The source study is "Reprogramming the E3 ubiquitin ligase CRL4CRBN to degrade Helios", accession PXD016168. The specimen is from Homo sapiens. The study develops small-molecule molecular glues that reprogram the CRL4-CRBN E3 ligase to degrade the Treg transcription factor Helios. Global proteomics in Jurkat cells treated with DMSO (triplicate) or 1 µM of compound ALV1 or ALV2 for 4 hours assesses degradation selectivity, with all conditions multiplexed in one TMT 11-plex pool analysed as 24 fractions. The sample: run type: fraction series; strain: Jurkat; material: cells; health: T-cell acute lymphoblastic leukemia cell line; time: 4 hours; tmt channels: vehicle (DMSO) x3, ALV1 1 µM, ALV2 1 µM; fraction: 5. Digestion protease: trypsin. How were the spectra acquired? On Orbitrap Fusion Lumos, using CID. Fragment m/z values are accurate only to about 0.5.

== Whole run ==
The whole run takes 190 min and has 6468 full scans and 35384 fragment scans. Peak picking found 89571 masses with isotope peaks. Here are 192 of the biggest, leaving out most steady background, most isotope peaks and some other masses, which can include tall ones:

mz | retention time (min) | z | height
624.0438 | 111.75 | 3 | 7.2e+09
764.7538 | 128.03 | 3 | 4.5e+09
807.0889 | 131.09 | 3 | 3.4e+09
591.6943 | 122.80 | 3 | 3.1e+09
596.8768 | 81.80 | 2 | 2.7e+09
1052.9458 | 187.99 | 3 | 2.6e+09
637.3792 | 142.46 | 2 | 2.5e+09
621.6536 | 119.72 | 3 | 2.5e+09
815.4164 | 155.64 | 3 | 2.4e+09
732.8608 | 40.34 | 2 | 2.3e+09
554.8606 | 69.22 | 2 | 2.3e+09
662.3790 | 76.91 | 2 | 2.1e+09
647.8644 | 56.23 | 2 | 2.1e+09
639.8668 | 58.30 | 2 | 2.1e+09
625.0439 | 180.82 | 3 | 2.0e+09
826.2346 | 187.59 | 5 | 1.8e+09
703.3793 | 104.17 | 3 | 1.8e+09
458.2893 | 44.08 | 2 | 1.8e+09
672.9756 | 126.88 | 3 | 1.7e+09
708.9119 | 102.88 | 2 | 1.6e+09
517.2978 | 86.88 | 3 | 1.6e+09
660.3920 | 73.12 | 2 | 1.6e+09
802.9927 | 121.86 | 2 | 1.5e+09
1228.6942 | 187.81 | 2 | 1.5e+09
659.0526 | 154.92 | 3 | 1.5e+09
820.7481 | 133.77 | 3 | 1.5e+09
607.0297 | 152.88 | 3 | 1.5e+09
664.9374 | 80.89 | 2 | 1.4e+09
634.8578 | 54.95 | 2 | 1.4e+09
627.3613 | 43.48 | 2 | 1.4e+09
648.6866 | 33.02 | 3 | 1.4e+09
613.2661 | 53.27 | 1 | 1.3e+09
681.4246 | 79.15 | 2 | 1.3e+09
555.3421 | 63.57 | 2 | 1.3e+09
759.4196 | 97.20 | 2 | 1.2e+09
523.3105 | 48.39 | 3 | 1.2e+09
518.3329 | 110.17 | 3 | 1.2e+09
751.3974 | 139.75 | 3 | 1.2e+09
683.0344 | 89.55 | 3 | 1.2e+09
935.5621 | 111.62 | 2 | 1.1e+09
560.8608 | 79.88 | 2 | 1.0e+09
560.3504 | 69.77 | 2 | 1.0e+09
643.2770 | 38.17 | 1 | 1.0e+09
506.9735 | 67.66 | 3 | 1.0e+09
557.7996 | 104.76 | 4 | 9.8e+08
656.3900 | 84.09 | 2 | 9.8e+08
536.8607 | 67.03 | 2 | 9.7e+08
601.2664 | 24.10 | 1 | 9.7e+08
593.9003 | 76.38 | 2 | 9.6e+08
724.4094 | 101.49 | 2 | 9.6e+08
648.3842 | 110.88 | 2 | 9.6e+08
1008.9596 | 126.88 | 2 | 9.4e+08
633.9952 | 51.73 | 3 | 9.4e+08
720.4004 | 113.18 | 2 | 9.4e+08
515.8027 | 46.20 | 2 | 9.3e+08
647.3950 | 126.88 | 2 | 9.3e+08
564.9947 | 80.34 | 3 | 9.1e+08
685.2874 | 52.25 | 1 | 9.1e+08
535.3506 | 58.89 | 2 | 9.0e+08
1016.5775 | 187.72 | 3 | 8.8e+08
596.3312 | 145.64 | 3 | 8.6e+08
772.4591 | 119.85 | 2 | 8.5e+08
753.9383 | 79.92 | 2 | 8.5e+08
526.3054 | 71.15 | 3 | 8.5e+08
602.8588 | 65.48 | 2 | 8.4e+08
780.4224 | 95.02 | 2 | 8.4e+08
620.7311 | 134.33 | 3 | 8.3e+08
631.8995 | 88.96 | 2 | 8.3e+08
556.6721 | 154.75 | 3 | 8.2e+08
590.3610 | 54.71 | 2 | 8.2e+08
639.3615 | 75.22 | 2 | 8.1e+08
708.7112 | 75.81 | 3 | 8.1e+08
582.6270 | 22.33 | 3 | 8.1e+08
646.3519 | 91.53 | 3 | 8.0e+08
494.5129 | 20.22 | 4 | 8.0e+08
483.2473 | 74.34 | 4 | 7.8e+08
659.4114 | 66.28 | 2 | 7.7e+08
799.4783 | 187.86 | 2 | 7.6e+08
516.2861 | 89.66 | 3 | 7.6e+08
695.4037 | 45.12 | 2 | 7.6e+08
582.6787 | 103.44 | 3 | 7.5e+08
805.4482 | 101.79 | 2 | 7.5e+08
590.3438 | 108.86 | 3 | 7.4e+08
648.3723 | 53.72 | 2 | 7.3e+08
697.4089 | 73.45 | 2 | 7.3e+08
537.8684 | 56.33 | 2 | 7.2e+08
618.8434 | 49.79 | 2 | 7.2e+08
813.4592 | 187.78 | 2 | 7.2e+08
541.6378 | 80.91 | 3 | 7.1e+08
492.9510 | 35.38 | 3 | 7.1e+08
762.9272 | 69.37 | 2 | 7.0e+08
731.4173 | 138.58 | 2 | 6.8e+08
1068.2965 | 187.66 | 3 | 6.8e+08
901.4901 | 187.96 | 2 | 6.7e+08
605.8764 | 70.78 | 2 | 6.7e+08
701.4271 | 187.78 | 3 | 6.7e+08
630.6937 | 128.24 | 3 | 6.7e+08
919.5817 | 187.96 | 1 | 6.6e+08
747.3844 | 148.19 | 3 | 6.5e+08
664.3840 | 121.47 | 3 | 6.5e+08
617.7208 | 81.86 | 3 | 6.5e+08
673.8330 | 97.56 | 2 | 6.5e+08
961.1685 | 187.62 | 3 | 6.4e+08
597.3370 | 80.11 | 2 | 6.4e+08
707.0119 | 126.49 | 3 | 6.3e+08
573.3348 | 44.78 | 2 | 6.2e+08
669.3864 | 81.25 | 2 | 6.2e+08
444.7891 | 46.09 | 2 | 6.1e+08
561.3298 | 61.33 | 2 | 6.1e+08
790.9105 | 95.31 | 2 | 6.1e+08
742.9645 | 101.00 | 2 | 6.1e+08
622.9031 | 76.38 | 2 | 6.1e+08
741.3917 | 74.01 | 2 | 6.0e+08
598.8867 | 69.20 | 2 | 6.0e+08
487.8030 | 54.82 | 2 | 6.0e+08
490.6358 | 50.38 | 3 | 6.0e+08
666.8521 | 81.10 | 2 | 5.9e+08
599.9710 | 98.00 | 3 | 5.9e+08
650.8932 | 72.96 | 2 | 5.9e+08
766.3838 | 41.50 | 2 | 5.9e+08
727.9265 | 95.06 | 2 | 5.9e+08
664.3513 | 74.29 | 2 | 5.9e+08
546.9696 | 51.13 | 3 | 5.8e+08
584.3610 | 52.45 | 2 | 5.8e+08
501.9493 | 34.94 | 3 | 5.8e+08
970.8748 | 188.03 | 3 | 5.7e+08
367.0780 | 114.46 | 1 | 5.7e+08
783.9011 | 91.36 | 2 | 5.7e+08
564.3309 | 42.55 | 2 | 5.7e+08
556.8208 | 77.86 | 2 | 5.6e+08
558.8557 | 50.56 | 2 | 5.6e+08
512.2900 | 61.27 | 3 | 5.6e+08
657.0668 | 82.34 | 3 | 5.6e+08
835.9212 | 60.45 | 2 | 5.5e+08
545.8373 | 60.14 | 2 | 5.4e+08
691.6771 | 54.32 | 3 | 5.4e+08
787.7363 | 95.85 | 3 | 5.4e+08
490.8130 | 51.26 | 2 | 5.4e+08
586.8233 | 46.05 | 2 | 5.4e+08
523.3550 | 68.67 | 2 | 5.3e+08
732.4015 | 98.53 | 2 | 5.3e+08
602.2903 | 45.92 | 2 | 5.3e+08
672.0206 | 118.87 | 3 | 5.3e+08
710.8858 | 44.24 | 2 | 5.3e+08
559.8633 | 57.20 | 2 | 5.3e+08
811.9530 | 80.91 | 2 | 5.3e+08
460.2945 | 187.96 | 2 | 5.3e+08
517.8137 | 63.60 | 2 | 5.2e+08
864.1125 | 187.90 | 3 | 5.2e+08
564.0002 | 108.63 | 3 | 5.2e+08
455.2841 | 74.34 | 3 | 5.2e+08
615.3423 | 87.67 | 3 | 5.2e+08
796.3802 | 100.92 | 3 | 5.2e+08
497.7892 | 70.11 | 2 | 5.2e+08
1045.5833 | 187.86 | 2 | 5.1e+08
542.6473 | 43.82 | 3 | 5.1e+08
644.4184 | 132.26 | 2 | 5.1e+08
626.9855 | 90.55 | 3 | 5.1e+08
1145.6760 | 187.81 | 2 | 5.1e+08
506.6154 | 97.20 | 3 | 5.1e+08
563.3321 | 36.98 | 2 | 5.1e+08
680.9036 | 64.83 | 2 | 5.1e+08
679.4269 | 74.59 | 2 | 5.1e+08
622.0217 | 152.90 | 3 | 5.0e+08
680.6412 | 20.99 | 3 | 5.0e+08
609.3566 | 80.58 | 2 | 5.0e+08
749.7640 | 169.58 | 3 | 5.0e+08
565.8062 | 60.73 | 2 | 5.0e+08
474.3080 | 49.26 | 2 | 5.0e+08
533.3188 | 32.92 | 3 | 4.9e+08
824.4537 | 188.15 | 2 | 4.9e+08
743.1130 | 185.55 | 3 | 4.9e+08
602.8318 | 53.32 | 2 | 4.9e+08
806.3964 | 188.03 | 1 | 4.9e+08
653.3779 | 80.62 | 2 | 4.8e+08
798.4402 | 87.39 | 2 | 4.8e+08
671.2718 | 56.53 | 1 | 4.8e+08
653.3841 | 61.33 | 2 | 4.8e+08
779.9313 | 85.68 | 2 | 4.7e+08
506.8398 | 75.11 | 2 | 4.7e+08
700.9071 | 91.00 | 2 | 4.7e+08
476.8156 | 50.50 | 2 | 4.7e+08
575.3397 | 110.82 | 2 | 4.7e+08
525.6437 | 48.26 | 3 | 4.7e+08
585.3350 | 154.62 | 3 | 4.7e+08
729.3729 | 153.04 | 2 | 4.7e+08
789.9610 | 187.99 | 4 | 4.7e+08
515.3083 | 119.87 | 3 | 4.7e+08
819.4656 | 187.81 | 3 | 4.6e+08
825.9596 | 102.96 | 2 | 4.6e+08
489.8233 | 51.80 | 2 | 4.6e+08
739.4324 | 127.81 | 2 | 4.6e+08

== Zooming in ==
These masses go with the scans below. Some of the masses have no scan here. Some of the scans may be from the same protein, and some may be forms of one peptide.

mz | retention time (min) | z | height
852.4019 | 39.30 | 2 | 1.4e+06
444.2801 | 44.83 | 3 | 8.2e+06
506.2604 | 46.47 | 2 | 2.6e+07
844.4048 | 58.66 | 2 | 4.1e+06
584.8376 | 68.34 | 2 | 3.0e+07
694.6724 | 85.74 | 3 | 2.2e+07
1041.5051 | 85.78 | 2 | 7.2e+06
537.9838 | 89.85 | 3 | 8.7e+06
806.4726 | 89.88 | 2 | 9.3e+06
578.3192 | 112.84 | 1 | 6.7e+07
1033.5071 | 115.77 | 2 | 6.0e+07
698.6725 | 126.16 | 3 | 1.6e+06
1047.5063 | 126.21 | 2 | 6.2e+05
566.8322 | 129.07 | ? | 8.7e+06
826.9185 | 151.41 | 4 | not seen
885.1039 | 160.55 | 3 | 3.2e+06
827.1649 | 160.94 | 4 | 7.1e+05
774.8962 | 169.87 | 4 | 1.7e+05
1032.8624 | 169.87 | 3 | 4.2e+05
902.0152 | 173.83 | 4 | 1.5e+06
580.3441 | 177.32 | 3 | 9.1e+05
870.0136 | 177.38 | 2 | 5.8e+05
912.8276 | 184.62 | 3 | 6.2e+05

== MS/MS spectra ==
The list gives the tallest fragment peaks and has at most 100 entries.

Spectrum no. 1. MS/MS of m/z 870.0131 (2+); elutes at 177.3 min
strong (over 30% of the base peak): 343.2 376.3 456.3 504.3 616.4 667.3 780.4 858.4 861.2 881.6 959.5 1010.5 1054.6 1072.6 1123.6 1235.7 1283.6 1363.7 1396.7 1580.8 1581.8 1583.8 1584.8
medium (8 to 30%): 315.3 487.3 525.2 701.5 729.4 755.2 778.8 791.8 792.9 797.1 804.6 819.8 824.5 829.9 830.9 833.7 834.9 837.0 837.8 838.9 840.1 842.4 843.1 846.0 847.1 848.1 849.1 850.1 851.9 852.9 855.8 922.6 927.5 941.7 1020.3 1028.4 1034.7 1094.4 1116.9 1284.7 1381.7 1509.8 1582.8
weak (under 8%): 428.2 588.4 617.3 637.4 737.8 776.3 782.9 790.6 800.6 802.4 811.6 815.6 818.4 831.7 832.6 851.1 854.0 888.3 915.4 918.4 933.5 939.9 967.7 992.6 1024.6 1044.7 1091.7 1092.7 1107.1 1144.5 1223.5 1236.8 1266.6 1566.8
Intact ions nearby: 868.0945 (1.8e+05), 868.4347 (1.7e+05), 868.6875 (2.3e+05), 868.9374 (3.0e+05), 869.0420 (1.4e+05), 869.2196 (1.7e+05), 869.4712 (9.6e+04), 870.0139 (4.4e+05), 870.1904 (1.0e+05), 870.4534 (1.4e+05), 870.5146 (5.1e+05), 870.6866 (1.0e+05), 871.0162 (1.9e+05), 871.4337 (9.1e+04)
Proposed sequence: [TMT6plex]-LLC[Carbamidomethyl]LETIYQK[TMT6plex]
Confidence: 99%
Protein: Haloacid dehalogenase-like hydrolase domain-containing 5 (HDHD5, Q9BXW7)
Interpreted peaks:
a1	315.3
b1	343.2
y1	376.3
a2	428.2
b2	456.3
y2-NH3	487.3
y2	504.3
a3	588.4
b3	616.4
b3 isotope	617.3
y3	667.3
a4	701.5
b4	729.4
y4	780.4
b5	858.4
prec-H2O++	861.2
y5	881.6
b6	959.5
y6-H2O	992.6
y6	1010.5
b7-H2O	1054.6
b7	1072.6
y7	1123.6
b8	1235.7
b8 isotope	1236.8
y8-NH3	1266.6
y8	1283.6
y8 isotope	1284.7
b9	1363.7
y9	1396.7

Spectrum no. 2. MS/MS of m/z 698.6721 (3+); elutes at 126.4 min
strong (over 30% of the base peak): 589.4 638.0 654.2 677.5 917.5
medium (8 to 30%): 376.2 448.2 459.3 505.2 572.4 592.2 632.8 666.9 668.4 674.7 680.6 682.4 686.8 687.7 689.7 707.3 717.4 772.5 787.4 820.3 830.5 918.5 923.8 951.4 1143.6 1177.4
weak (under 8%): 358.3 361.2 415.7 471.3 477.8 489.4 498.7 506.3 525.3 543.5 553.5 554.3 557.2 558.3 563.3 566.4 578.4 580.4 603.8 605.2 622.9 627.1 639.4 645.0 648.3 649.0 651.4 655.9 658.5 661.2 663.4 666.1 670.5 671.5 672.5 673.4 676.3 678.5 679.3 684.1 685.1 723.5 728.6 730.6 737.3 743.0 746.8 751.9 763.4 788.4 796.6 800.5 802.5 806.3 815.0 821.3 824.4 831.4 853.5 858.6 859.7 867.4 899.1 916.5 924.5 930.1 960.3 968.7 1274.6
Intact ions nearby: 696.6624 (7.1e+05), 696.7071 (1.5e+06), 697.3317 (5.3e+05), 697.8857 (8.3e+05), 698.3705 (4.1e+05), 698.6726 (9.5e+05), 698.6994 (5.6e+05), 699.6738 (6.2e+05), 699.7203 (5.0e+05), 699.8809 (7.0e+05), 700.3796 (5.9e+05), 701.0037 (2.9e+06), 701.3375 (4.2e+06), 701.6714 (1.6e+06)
Proposed sequence: [TMT6plex]-QETELSPEMIS[Formyl]SGSWR
Confidence: 85%
Protein: Phenylalanine--tRNA ligase alpha subunit (FARSA, Q9Y285)
Interpreted peaks:
b1	358.3
y2	361.2
y3	448.2
a2	459.3
y4	505.2
y4 isotope	506.3
b8++	572.4
y10++	589.4
y5	592.2
y11++	632.8
b9++	638.0
y12++	689.7
y6	707.3
b4	717.4
y7	820.3
y7 isotope	821.3
b5	830.5
b5 isotope	831.4
b6	917.5
b6 isotope	918.5
y8	951.4
b8	1143.6
y10	1177.4
b9	1274.6

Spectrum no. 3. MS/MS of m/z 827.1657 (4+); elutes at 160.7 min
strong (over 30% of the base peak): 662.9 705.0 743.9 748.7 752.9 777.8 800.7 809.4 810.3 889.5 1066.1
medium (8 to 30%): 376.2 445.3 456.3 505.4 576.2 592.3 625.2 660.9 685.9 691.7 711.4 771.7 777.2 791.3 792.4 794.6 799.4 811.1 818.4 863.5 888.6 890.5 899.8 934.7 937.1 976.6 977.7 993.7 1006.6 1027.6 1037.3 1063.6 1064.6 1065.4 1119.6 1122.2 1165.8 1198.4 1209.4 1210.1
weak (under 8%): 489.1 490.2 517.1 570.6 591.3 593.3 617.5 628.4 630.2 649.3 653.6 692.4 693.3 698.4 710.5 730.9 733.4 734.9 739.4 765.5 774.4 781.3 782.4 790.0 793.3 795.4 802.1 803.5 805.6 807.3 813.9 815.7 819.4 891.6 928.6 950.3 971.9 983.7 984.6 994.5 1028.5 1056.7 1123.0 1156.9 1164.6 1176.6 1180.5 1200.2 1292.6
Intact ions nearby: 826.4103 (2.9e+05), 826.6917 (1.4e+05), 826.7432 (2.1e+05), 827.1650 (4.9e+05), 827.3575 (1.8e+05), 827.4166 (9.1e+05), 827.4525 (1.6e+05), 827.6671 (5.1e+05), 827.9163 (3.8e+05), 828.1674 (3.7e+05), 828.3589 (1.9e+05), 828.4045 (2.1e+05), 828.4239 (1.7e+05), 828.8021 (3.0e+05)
Proposed sequence: [TMT6plex]-MQQN[Deamidated]GHDPSSGVQEFISGISSPSLSEK[TMT6plex]
Confidence: 65%
Alternative assignments: [TMT6plex]-MQ[Deamidated]QNGHDPSSGVQEFISGISSPSLSEK[TMT6plex] (10%)
Protein: Up-regulator of cell proliferation (URGCP, Q8TCY9), if the peptide is right
Interpreted peaks (top candidate):
y1	376.2
y6++	445.3
y2	505.4
y3	592.3
y3 isotope	593.3
y11++	660.9
y13++	791.3
y5	792.4
y5 isotope	793.3
b14++	863.5
y6	889.5
y6 isotope	890.5
b15++	937.1
y7	976.6
y7 isotope	977.7
b16++	993.7
b17++	1037.3
y8	1063.6
y8 isotope	1064.6
b18++	1065.4
b19++	1122.2
b20++	1165.8
y9	1176.6
b21++	1209.4

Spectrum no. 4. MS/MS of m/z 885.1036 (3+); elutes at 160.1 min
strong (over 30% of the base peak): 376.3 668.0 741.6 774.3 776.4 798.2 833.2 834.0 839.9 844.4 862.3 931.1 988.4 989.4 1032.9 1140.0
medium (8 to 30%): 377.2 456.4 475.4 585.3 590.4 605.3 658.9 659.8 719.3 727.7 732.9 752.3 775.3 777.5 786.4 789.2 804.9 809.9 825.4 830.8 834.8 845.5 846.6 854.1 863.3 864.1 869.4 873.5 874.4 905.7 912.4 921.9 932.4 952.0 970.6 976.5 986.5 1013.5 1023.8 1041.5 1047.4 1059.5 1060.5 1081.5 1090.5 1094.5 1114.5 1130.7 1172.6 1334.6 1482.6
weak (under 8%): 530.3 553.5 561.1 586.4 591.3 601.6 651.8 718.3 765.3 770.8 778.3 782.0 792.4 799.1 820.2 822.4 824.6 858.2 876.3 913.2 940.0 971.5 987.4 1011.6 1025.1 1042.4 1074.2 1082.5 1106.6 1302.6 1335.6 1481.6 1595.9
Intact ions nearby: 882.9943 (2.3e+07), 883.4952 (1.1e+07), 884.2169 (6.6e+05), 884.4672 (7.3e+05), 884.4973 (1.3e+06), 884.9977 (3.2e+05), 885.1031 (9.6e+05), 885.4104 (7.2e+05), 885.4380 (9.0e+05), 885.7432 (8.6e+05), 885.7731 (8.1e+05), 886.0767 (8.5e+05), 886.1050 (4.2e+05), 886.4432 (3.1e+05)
Proposed sequence: [TMT6plex]-ILEYNNENDFLAGSPDAAIDSR
Confidence: 99%
Protein: RNA-binding protein MEX3A (MEX3A, A1L020)
Interpreted peaks:
y3	377.2
b2	456.4
y11++	530.3
y5	561.1
b3	585.3
b3 isotope	586.4
b9++	668.0
y14++	718.3
b11++	798.2
b12-H2O++	824.6
b12++	833.2
y8	844.4
y8 isotope	845.5
b13++ or b5	862.3
b14++	905.7
b6	976.5
y10	988.4
y10 isotope	989.4
b16++	1011.6
y11	1059.5
y11 isotope	1060.5
y20-H2O++	1090.5
y12	1172.6
y13-NH3	1302.6
b9	1334.6
b9 isotope	1335.6
b10	1481.6

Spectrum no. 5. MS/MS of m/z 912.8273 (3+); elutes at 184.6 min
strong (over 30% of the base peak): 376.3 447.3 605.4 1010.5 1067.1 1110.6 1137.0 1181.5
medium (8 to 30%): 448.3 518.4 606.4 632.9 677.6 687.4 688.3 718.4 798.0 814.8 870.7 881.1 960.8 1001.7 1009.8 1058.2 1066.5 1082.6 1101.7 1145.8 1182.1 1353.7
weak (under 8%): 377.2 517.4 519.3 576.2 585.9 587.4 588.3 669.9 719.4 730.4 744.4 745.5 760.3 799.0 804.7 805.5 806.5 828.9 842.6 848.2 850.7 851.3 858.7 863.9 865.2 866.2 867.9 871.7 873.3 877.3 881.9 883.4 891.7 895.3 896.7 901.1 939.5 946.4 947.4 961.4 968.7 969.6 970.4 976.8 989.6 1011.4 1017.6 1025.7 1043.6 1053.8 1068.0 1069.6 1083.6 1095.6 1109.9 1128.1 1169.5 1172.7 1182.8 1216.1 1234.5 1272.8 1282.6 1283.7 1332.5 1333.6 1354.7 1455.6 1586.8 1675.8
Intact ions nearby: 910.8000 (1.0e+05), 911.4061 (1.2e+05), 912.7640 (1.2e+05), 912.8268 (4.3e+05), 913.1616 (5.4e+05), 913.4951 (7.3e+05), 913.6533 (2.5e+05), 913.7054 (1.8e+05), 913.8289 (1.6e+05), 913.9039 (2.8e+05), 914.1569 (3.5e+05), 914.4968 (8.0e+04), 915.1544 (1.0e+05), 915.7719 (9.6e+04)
Proposed sequence: [TMT6plex]-ATDAVGPQLSLANC[Carbamidomethyl]YEVLSAAK[TMT6plex]
Confidence: 99%
Protein: Kelch repeat and BTB domain-containing protein 11 (KBTBD11, O94819)
Interpreted peaks:
y1	376.3
y1 isotope	377.2
y2	447.3
y2 isotope	448.3
b3	517.4
y3	518.4
y3 isotope	519.3
y4-H2O	587.4
b4	588.3
y4	605.4
y4 isotope	606.4
b11-H2O++	632.9
b12++	677.6
b5	687.4
b5 isotope	688.3
y5	718.4
y5 isotope	719.4
b6	744.4
b6 isotope	745.5
b14++	814.8
b16++	960.8
b17++	1009.8
y17++	1025.7
b9	1082.6
b9 isotope	1083.6
y19-H2O++ or b19-NH3++	1101.7
b20++	1145.8
b21++	1181.5
b12	1353.7
b12 isotope	1354.7

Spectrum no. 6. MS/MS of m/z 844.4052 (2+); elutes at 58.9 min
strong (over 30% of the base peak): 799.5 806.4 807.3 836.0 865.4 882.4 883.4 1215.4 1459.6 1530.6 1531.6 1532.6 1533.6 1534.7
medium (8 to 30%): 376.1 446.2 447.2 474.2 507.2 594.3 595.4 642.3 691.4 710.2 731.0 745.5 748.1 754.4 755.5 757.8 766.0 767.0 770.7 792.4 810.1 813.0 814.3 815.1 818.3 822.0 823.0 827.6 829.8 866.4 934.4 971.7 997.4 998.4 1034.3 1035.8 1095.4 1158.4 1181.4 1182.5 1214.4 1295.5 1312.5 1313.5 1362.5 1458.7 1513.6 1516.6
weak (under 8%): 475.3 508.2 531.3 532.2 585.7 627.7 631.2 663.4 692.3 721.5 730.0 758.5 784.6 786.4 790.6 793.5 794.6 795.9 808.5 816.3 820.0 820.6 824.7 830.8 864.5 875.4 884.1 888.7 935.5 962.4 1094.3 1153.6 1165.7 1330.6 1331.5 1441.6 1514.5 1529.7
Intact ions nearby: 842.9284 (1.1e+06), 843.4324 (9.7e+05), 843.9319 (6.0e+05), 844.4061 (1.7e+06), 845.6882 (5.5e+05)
Proposed sequence: [TMT6plex]-PFGC[Carbamidomethyl]DQC[Carbamidomethyl]SMK[TMT6plex]
Confidence: 99%
Protein: Zinc finger protein 281 (ZNF281, Q9Y2X9)
Interpreted peaks:
y1	376.1
a2	446.2
b2	474.2
b2 isotope	475.3
y2	507.2
y2 isotope	508.2
b3	531.3
y3	594.3
a4	663.4
b4	691.4
y4	754.4
b5	806.4
y5-H2O	864.5
y5-NH3	865.4
y5-NH3 isotope	866.4
y5	882.4
b6	934.4
b6 isotope	935.5
y6	997.4
b7	1094.3
b8	1181.4
y8	1214.4
b9-NH3	1295.5
b9	1312.5

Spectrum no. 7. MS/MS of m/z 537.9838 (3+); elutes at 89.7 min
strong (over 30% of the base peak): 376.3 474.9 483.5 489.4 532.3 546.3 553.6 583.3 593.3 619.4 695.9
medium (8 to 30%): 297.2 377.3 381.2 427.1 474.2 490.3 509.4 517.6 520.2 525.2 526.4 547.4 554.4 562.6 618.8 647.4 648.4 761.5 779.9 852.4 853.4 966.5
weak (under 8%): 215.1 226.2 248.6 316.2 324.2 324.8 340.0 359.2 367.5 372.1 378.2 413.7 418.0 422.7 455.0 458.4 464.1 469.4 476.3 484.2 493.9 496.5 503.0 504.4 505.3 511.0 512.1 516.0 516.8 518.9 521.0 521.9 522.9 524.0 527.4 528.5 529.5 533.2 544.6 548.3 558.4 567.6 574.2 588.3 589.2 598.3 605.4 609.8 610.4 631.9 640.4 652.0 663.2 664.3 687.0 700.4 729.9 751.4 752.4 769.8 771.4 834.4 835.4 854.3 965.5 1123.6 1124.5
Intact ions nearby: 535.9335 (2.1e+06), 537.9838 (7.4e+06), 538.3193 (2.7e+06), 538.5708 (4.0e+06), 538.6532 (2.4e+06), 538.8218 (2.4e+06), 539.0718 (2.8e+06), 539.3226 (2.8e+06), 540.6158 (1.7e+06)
Proposed sequence: [TMT6plex]-QTEYTLTGLK[TMT6plex]
Confidence: 99%
Protein: Fibronectin type III and SPRY domain-containing protein 1 (FSD1, Q9BTV5)
Interpreted peaks:
y1	376.3
y1 isotope	377.3
y5++	381.2
b5++	427.1
b6-H2O++	474.2
b6++	483.5
y2	489.4
prec-H2O+++	532.3
y3	546.3
b8-H2O++	553.6
b8++	562.6
b3	588.3
b9++ or y9-H2O++	618.8
y4	647.4
b4	751.4
b5	852.4
b6	965.5
b8	1123.6

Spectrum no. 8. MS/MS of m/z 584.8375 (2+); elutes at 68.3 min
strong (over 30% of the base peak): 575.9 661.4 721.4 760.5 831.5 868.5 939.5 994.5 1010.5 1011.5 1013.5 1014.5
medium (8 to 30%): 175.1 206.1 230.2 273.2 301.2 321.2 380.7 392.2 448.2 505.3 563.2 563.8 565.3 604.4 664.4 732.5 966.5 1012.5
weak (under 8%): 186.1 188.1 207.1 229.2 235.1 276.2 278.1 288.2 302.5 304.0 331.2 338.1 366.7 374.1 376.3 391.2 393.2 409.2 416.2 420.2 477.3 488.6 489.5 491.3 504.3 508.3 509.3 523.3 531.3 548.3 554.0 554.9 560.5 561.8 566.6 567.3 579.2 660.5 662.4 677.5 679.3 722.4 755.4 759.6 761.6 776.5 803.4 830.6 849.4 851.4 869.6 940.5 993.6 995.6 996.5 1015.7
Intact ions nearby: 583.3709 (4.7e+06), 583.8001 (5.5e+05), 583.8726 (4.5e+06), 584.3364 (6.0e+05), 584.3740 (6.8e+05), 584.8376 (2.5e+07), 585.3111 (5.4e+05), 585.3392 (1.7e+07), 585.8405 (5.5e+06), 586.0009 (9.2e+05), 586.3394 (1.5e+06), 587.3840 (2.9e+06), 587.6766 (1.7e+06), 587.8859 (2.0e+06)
Proposed sequence: [TMT6plex]-AFGVGVAYR
Confidence: 99%
Protein: Fibronectin type III and SPRY domain-containing protein 1 (FSD1, Q9BTV5)
Interpreted peaks:
y1	175.1
a1	273.2
b1	301.2
y2-NH3	321.2
y2	338.1
y3-NH3	392.2
y3-NH3 isotope	393.2
y3	409.2
a2	420.2
b2	448.2
b3	505.3
y4	508.3
y5-NH3	548.3
y5	565.3
prec-H2O++	575.9
b4	604.4
b5	661.4
b5 isotope	662.4
y6	664.4
y7	721.4
y7 isotope	722.4
a6	732.5
b6	760.5
b6 isotope	761.6
a7	803.4
b7	831.5
y8	868.5
y8 isotope	869.6
a8	966.5
b8	994.5
b8 isotope	995.6

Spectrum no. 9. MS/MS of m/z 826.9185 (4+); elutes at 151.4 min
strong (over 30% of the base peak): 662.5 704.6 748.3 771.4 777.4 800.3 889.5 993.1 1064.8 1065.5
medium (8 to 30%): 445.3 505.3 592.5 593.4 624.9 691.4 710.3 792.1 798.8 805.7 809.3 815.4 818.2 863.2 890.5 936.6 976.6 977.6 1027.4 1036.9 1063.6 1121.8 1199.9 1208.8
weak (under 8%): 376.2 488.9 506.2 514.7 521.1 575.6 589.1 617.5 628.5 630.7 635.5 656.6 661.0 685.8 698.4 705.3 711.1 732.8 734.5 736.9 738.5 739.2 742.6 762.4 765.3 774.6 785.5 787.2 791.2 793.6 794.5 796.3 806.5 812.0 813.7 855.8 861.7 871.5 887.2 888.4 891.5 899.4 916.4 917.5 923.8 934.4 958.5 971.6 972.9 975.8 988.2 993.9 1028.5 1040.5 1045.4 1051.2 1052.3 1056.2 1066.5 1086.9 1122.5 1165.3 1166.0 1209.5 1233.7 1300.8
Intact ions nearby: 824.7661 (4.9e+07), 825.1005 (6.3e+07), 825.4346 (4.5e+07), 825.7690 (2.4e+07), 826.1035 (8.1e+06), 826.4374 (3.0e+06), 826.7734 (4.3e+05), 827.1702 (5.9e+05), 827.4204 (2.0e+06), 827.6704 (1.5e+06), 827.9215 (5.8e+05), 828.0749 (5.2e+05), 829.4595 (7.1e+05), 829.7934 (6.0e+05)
Proposed sequence: [TMT6plex]-MQQNGHDPSSGVQEFISGISSPSLSEK[TMT6plex]
Confidence: 99%
Protein: Up-regulator of cell proliferation (URGCP, Q8TCY9)
Interpreted peaks:
y1	376.2
y6++	445.3
y2	505.3
y2 isotope	506.2
y3	592.5
y3 isotope	593.4
b5-NH3	771.4
b13++	798.8
b14++	863.2
y6-H2O	871.5
y6	889.5
y6 isotope	890.5
b15++	936.6
y7-H2O	958.5
y7	976.6
b16++	993.1
b17-H2O++	1027.4
b17++	1036.9
b7	1040.5
y8	1063.6
b18++	1065.5
b19++	1121.8
b21++	1208.8
y10	1233.7

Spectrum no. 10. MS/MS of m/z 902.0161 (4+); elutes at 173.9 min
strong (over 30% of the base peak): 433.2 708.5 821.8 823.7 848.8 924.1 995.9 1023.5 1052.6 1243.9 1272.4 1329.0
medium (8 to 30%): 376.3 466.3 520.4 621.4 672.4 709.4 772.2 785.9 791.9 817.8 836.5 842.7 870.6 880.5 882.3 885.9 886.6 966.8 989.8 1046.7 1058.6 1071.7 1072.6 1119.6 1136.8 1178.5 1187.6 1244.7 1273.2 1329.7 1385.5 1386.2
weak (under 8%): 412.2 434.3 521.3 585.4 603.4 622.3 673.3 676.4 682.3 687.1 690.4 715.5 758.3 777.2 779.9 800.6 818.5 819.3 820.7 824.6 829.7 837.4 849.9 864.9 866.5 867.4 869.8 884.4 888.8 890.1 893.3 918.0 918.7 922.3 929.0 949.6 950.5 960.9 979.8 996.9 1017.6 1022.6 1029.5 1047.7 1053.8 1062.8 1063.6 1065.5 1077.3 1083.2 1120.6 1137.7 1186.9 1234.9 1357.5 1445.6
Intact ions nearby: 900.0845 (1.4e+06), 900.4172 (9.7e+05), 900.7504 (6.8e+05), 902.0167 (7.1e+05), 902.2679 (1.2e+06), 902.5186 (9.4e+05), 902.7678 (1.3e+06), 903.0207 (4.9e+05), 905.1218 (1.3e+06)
Proposed sequence: [TMT6plex]-SLSGK[TMT6plex]PSGSLGIVSNNSVETIGLLQSTSGK[TMT6plex]
Confidence: 99%
Protein: Zinc finger protein 281 (ZNF281, Q9Y2X9)
Interpreted peaks:
y1	376.3
y2	433.2
y2 isotope	434.3
b5++	466.3
y3	520.4
y3 isotope	521.3
y4-H2O	603.4
y4	621.4
y4 isotope	622.3
y5-H2O	690.4
y5	708.5
y5 isotope	709.4
b11++	715.5
b12++	772.2
y6-H2O	818.5
b13++	821.8
y6	836.5
y6 isotope	837.4
y15++	882.3
b15++	922.3
y7	949.6
y7 isotope	950.5
b17++	1022.6
y8	1062.8
y9	1119.6
y9 isotope	1120.6
b19++	1136.8
b20++	1187.6
b21++	1243.9
b22++	1272.4
b23++	1329.0
b24++	1385.5

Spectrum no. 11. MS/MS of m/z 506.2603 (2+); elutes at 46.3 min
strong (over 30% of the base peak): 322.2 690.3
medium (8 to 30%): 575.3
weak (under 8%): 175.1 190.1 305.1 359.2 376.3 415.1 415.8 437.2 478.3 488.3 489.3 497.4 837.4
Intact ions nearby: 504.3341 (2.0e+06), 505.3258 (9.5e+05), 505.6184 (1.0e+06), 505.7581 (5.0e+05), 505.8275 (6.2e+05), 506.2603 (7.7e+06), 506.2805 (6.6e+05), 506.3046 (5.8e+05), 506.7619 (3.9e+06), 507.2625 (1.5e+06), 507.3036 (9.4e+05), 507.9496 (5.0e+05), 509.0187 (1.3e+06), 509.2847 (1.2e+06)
Proposed sequence: no confident match

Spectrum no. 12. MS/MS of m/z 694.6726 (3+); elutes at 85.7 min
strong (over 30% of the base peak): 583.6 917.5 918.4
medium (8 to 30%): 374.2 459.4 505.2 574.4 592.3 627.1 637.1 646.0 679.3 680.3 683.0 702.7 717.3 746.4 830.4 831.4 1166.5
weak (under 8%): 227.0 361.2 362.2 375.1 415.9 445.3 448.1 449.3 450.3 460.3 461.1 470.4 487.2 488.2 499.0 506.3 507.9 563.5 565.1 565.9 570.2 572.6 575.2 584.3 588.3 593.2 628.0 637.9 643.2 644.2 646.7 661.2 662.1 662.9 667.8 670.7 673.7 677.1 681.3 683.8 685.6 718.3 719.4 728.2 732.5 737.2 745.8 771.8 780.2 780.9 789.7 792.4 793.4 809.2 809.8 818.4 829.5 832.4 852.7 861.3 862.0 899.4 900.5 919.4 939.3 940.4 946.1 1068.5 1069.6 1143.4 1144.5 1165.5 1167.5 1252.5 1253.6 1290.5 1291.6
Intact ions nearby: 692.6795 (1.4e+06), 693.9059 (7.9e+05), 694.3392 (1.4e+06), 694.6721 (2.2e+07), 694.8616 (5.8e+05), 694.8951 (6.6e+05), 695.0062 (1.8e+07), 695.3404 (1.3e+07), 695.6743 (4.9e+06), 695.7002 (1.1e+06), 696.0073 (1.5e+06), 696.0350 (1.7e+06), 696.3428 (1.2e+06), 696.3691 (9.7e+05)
Against scan 2, the neutral mass is about 12.00 Da lighter. The peaks in common include scan 2's b4, b5, b6, y2, y3, y4 and y5. Moved by the same mass, divided by the ion's charge: that scan's y8 to 939.3, y10 to 1165.5, y10++ to 583.6, y11++ to 627.1.
Proposed sequence: [TMT6plex]-QETELSPEM[Oxidation]ISSGSWR
Confidence: 99%
Protein: Phenylalanine--tRNA ligase alpha subunit (FARSA, Q9Y285)
Interpreted peaks:
y2	361.2
y3	448.1
y3 isotope	449.3
y4	505.2
y4 isotope	506.3
y10-H2O++	574.4
y10++	583.6
y5	592.3
y11++	627.1
b9++	646.0
y6	679.3
b10++	702.7
b4	717.3
b4 isotope	718.3
y7	792.4
b5	830.4
b5 isotope	831.4
b6-H2O	899.4
b6	917.5
b6 isotope	918.4
y8	939.3
y9	1068.5
y10	1165.5
y11	1252.5

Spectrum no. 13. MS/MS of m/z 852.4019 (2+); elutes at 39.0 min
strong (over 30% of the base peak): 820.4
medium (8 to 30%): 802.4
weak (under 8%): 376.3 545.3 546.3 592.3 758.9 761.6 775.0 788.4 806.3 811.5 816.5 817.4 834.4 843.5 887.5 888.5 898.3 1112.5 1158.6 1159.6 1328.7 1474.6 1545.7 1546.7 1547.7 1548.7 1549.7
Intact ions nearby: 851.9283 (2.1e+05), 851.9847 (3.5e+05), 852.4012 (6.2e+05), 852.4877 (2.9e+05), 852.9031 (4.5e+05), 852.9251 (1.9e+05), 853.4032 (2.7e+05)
Proposed sequence: [TMT6plex]-PFGC[Carbamidomethyl]DQC[Carbamidomethyl]SM[Oxidation]K[TMT6plex]
Confidence: 55%
Protein: Zinc finger protein 281 (ZNF281, Q9Y2X9), if the peptide is right
Interpreted peaks:
y1	376.3
b5	806.3
prec-H2O++	843.5

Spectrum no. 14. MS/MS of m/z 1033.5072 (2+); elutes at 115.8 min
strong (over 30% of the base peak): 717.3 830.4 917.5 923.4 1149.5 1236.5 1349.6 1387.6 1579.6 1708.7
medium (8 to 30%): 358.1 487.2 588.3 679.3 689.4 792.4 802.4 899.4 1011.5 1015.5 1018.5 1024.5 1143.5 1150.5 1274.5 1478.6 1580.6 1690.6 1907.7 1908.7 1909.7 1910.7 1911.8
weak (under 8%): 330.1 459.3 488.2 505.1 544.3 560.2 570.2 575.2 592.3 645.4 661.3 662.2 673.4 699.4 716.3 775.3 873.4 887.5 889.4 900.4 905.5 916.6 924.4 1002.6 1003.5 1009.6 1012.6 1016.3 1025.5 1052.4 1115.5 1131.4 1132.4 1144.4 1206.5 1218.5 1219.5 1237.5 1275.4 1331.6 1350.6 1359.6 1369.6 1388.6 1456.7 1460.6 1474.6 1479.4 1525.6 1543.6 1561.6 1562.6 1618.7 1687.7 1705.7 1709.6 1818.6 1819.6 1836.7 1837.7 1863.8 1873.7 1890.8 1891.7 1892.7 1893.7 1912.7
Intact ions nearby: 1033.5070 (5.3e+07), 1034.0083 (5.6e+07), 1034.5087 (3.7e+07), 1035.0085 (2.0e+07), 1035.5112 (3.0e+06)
Compared with scan 12, this peptide measures about 16.00 Da lighter. Recurring here: that scan's b4, b5, b6, y4, y5, y6 and y7. Moved by the same mass: that scan's y8 to 923.4, y9 to 1052.4, y10 to 1149.5, y11 to 1236.5.
Proposed sequence: [TMT6plex]-QETELSPEMISSGSWR
Confidence: 99%
Protein: Phenylalanine--tRNA ligase alpha subunit (FARSA, Q9Y285)
Interpreted peaks:
a1	330.1
b1	358.1
a2	459.3
b2	487.2
y4	505.1
a3	560.2
b3-H2O	570.2
b3	588.3
y5	592.3
y6-H2O	661.3
y6-NH3	662.2
y6	679.3
a4	689.4
b4-H2O	699.4
b4	717.3
y7-NH3	775.3
y7	792.4
a5	802.4
b5	830.4
a6	889.4
b6-H2O	899.4
y8-H2O	905.5
b6	917.5
y8	923.4
y8 isotope	924.4
prec-H2O++	1024.5
y9	1052.4
a8	1115.5
y10-H2O	1131.4
b8	1143.5
b8 isotope	1144.4
y10	1149.5
y10 isotope	1150.5
y11-H2O	1218.5
y11	1236.5
y11 isotope	1237.5
b9	1274.5
b9 isotope	1275.4
y12-H2O	1331.6
y12	1349.6
y12 isotope	1350.6
a10	1359.6
b10-H2O	1369.6
b10	1387.6
b10 isotope	1388.6
b11-H2O	1456.7
y13-H2O	1460.6
b11	1474.6
y13	1478.6
y13 isotope	1479.4
b12-H2O	1543.6
y14	1579.6
y14 isotope	1580.6
b13	1618.7
b14-H2O	1687.7
b14	1705.7
y15	1708.7
y15 isotope	1709.6
b15	1891.7
b15 isotope	1892.7

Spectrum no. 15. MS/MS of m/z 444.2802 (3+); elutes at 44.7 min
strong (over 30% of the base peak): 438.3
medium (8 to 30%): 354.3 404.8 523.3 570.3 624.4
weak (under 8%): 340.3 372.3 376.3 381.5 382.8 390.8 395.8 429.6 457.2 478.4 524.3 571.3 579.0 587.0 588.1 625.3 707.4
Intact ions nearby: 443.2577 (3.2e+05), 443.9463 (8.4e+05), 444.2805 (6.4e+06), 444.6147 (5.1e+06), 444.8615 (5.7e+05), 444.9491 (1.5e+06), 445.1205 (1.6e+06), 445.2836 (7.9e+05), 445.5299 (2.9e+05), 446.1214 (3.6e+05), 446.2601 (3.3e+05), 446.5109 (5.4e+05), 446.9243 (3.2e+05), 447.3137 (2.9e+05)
Proposed sequence: [TMT6plex]-QVLHTFK[TMT6plex]
Confidence: 99%
Protein: Fibronectin type III and SPRY domain-containing protein 1 (FSD1, Q9BTV5)
Interpreted peaks:
b4++	354.3
y4-H2O++	372.3
y1	376.3
y4++	381.5
b5++	404.8
b2	457.2
y2	523.3
y2 isotope	524.3
b3	570.3
b3 isotope	571.3
y3	624.4
y3 isotope	625.3
b4	707.4

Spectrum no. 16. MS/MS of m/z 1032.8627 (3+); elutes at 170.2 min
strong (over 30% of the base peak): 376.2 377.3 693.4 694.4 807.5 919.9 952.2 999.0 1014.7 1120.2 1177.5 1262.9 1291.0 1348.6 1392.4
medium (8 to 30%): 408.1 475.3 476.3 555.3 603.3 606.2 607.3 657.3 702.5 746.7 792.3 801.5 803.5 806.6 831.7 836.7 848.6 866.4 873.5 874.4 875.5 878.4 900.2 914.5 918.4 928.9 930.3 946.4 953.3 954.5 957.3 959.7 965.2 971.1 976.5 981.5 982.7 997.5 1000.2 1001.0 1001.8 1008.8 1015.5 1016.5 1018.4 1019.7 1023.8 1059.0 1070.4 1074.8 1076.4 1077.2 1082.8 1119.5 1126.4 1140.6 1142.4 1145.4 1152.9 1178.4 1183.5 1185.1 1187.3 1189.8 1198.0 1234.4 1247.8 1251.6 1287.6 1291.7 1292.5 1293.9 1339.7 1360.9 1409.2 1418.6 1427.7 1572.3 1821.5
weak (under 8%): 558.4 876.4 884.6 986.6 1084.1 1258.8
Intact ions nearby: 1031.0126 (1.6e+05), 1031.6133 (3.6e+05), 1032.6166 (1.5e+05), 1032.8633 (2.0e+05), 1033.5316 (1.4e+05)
Proposed sequence: LEASDGGLDSAELAAELGMEHQAVVGAVK[TMT6plex]
Confidence: 99%
Protein: Phenylalanine--tRNA ligase alpha subunit (FARSA, Q9Y285)
Interpreted peaks:
y1	376.2
y2	475.3
b6-H2O	555.3
y4	603.3
y18+++	694.4
y5	702.5
y6	801.5
y15++	884.6
y16++	919.9
y27+++	952.2
y17++	976.5
y19++	1076.4
y20++	1120.2
b12	1145.4
y21++	1177.5
b24++	1198.0
y22++	1234.4
b25++	1247.8
y23++	1262.9
y24++	1291.0
y25++	1348.6
y26++	1392.4
y27++	1427.7

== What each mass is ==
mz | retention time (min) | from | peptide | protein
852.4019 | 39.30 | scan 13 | [TMT6plex]-PFGC[Carbamidomethyl]DQC[Carbamidomethyl]SM[Oxidation]K[TMT6plex] (uncertain) | ZNF281, if the peptide is right
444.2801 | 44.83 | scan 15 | [TMT6plex]-QVLHTFK[TMT6plex] | FSD1
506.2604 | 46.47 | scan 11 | unlabelled | -
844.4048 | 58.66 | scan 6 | [TMT6plex]-PFGC[Carbamidomethyl]DQC[Carbamidomethyl]SMK[TMT6plex] | ZNF281
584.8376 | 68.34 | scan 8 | [TMT6plex]-AFGVGVAYR | FSD1
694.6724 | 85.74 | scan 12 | [TMT6plex]-QETELSPEM[Oxidation]ISSGSWR | FARSA
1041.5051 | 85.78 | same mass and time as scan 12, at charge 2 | [TMT6plex]-QETELSPEM[Oxidation]ISSGSWR | FARSA
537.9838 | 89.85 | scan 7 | [TMT6plex]-QTEYTLTGLK[TMT6plex] | FSD1
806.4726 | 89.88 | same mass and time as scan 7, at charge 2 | [TMT6plex]-QTEYTLTGLK[TMT6plex] | FSD1
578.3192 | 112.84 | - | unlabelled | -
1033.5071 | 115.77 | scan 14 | [TMT6plex]-QETELSPEMISSGSWR | FARSA
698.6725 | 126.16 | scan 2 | [TMT6plex]-QETELSPEMIS[Formyl]SGSWR | FARSA
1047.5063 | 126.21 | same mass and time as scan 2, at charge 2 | [TMT6plex]-QETELSPEMIS[Formyl]SGSWR | FARSA
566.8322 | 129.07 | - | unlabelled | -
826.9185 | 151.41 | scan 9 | [TMT6plex]-MQQNGHDPSSGVQEFISGISSPSLSEK[TMT6plex] | URGCP
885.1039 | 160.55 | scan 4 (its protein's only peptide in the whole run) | [TMT6plex]-ILEYNNENDFLAGSPDAAIDSR | MEX3A (rests on one peptide)
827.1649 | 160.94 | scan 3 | [TMT6plex]-MQQN[Deamidated]GHDPSSGVQEFISGISSPSLSEK[TMT6plex] (uncertain) | URGCP, if the peptide is right
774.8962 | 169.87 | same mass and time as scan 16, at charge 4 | LEASDGGLDSAELAAELGMEHQAVVGAVK[TMT6plex] | FARSA
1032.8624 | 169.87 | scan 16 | LEASDGGLDSAELAAELGMEHQAVVGAVK[TMT6plex] | FARSA
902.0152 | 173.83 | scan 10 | [TMT6plex]-SLSGK[TMT6plex]PSGSLGIVSNNSVETIGLLQSTSGK[TMT6plex] | ZNF281
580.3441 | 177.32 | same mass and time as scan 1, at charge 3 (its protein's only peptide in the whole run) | [TMT6plex]-LLC[Carbamidomethyl]LETIYQK[TMT6plex] | HDHD5 (rests on one peptide)
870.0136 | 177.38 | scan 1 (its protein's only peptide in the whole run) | [TMT6plex]-LLC[Carbamidomethyl]LETIYQK[TMT6plex] | HDHD5 (rests on one peptide)
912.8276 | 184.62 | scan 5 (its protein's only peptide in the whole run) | [TMT6plex]-ATDAVGPQLSLANC[Carbamidomethyl]YEVLSAAK[TMT6plex] | KBTBD11 (rests on one peptide)

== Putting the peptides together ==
- Scans 2, 12, 14 and 16: 2 peptides of Phenylalanine--tRNA ligase alpha subunit (FARSA, Q9Y285). These scans cover residues 14-42 and 188-203 of its 508 residues.
- Scans 6 and 10: 2 peptides of Zinc finger protein 281 (ZNF281, Q9Y2X9). These scans cover residues 316-325 and 494-523 of its 895 residues. Scan 13 may belong here too.
- Scans 7, 8 and 15: 3 peptides of Fibronectin type III and SPRY domain-containing protein 1 (FSD1, Q9BTV5). These scans cover residues 227-236, 368-376 and 442-448 of its 496 residues.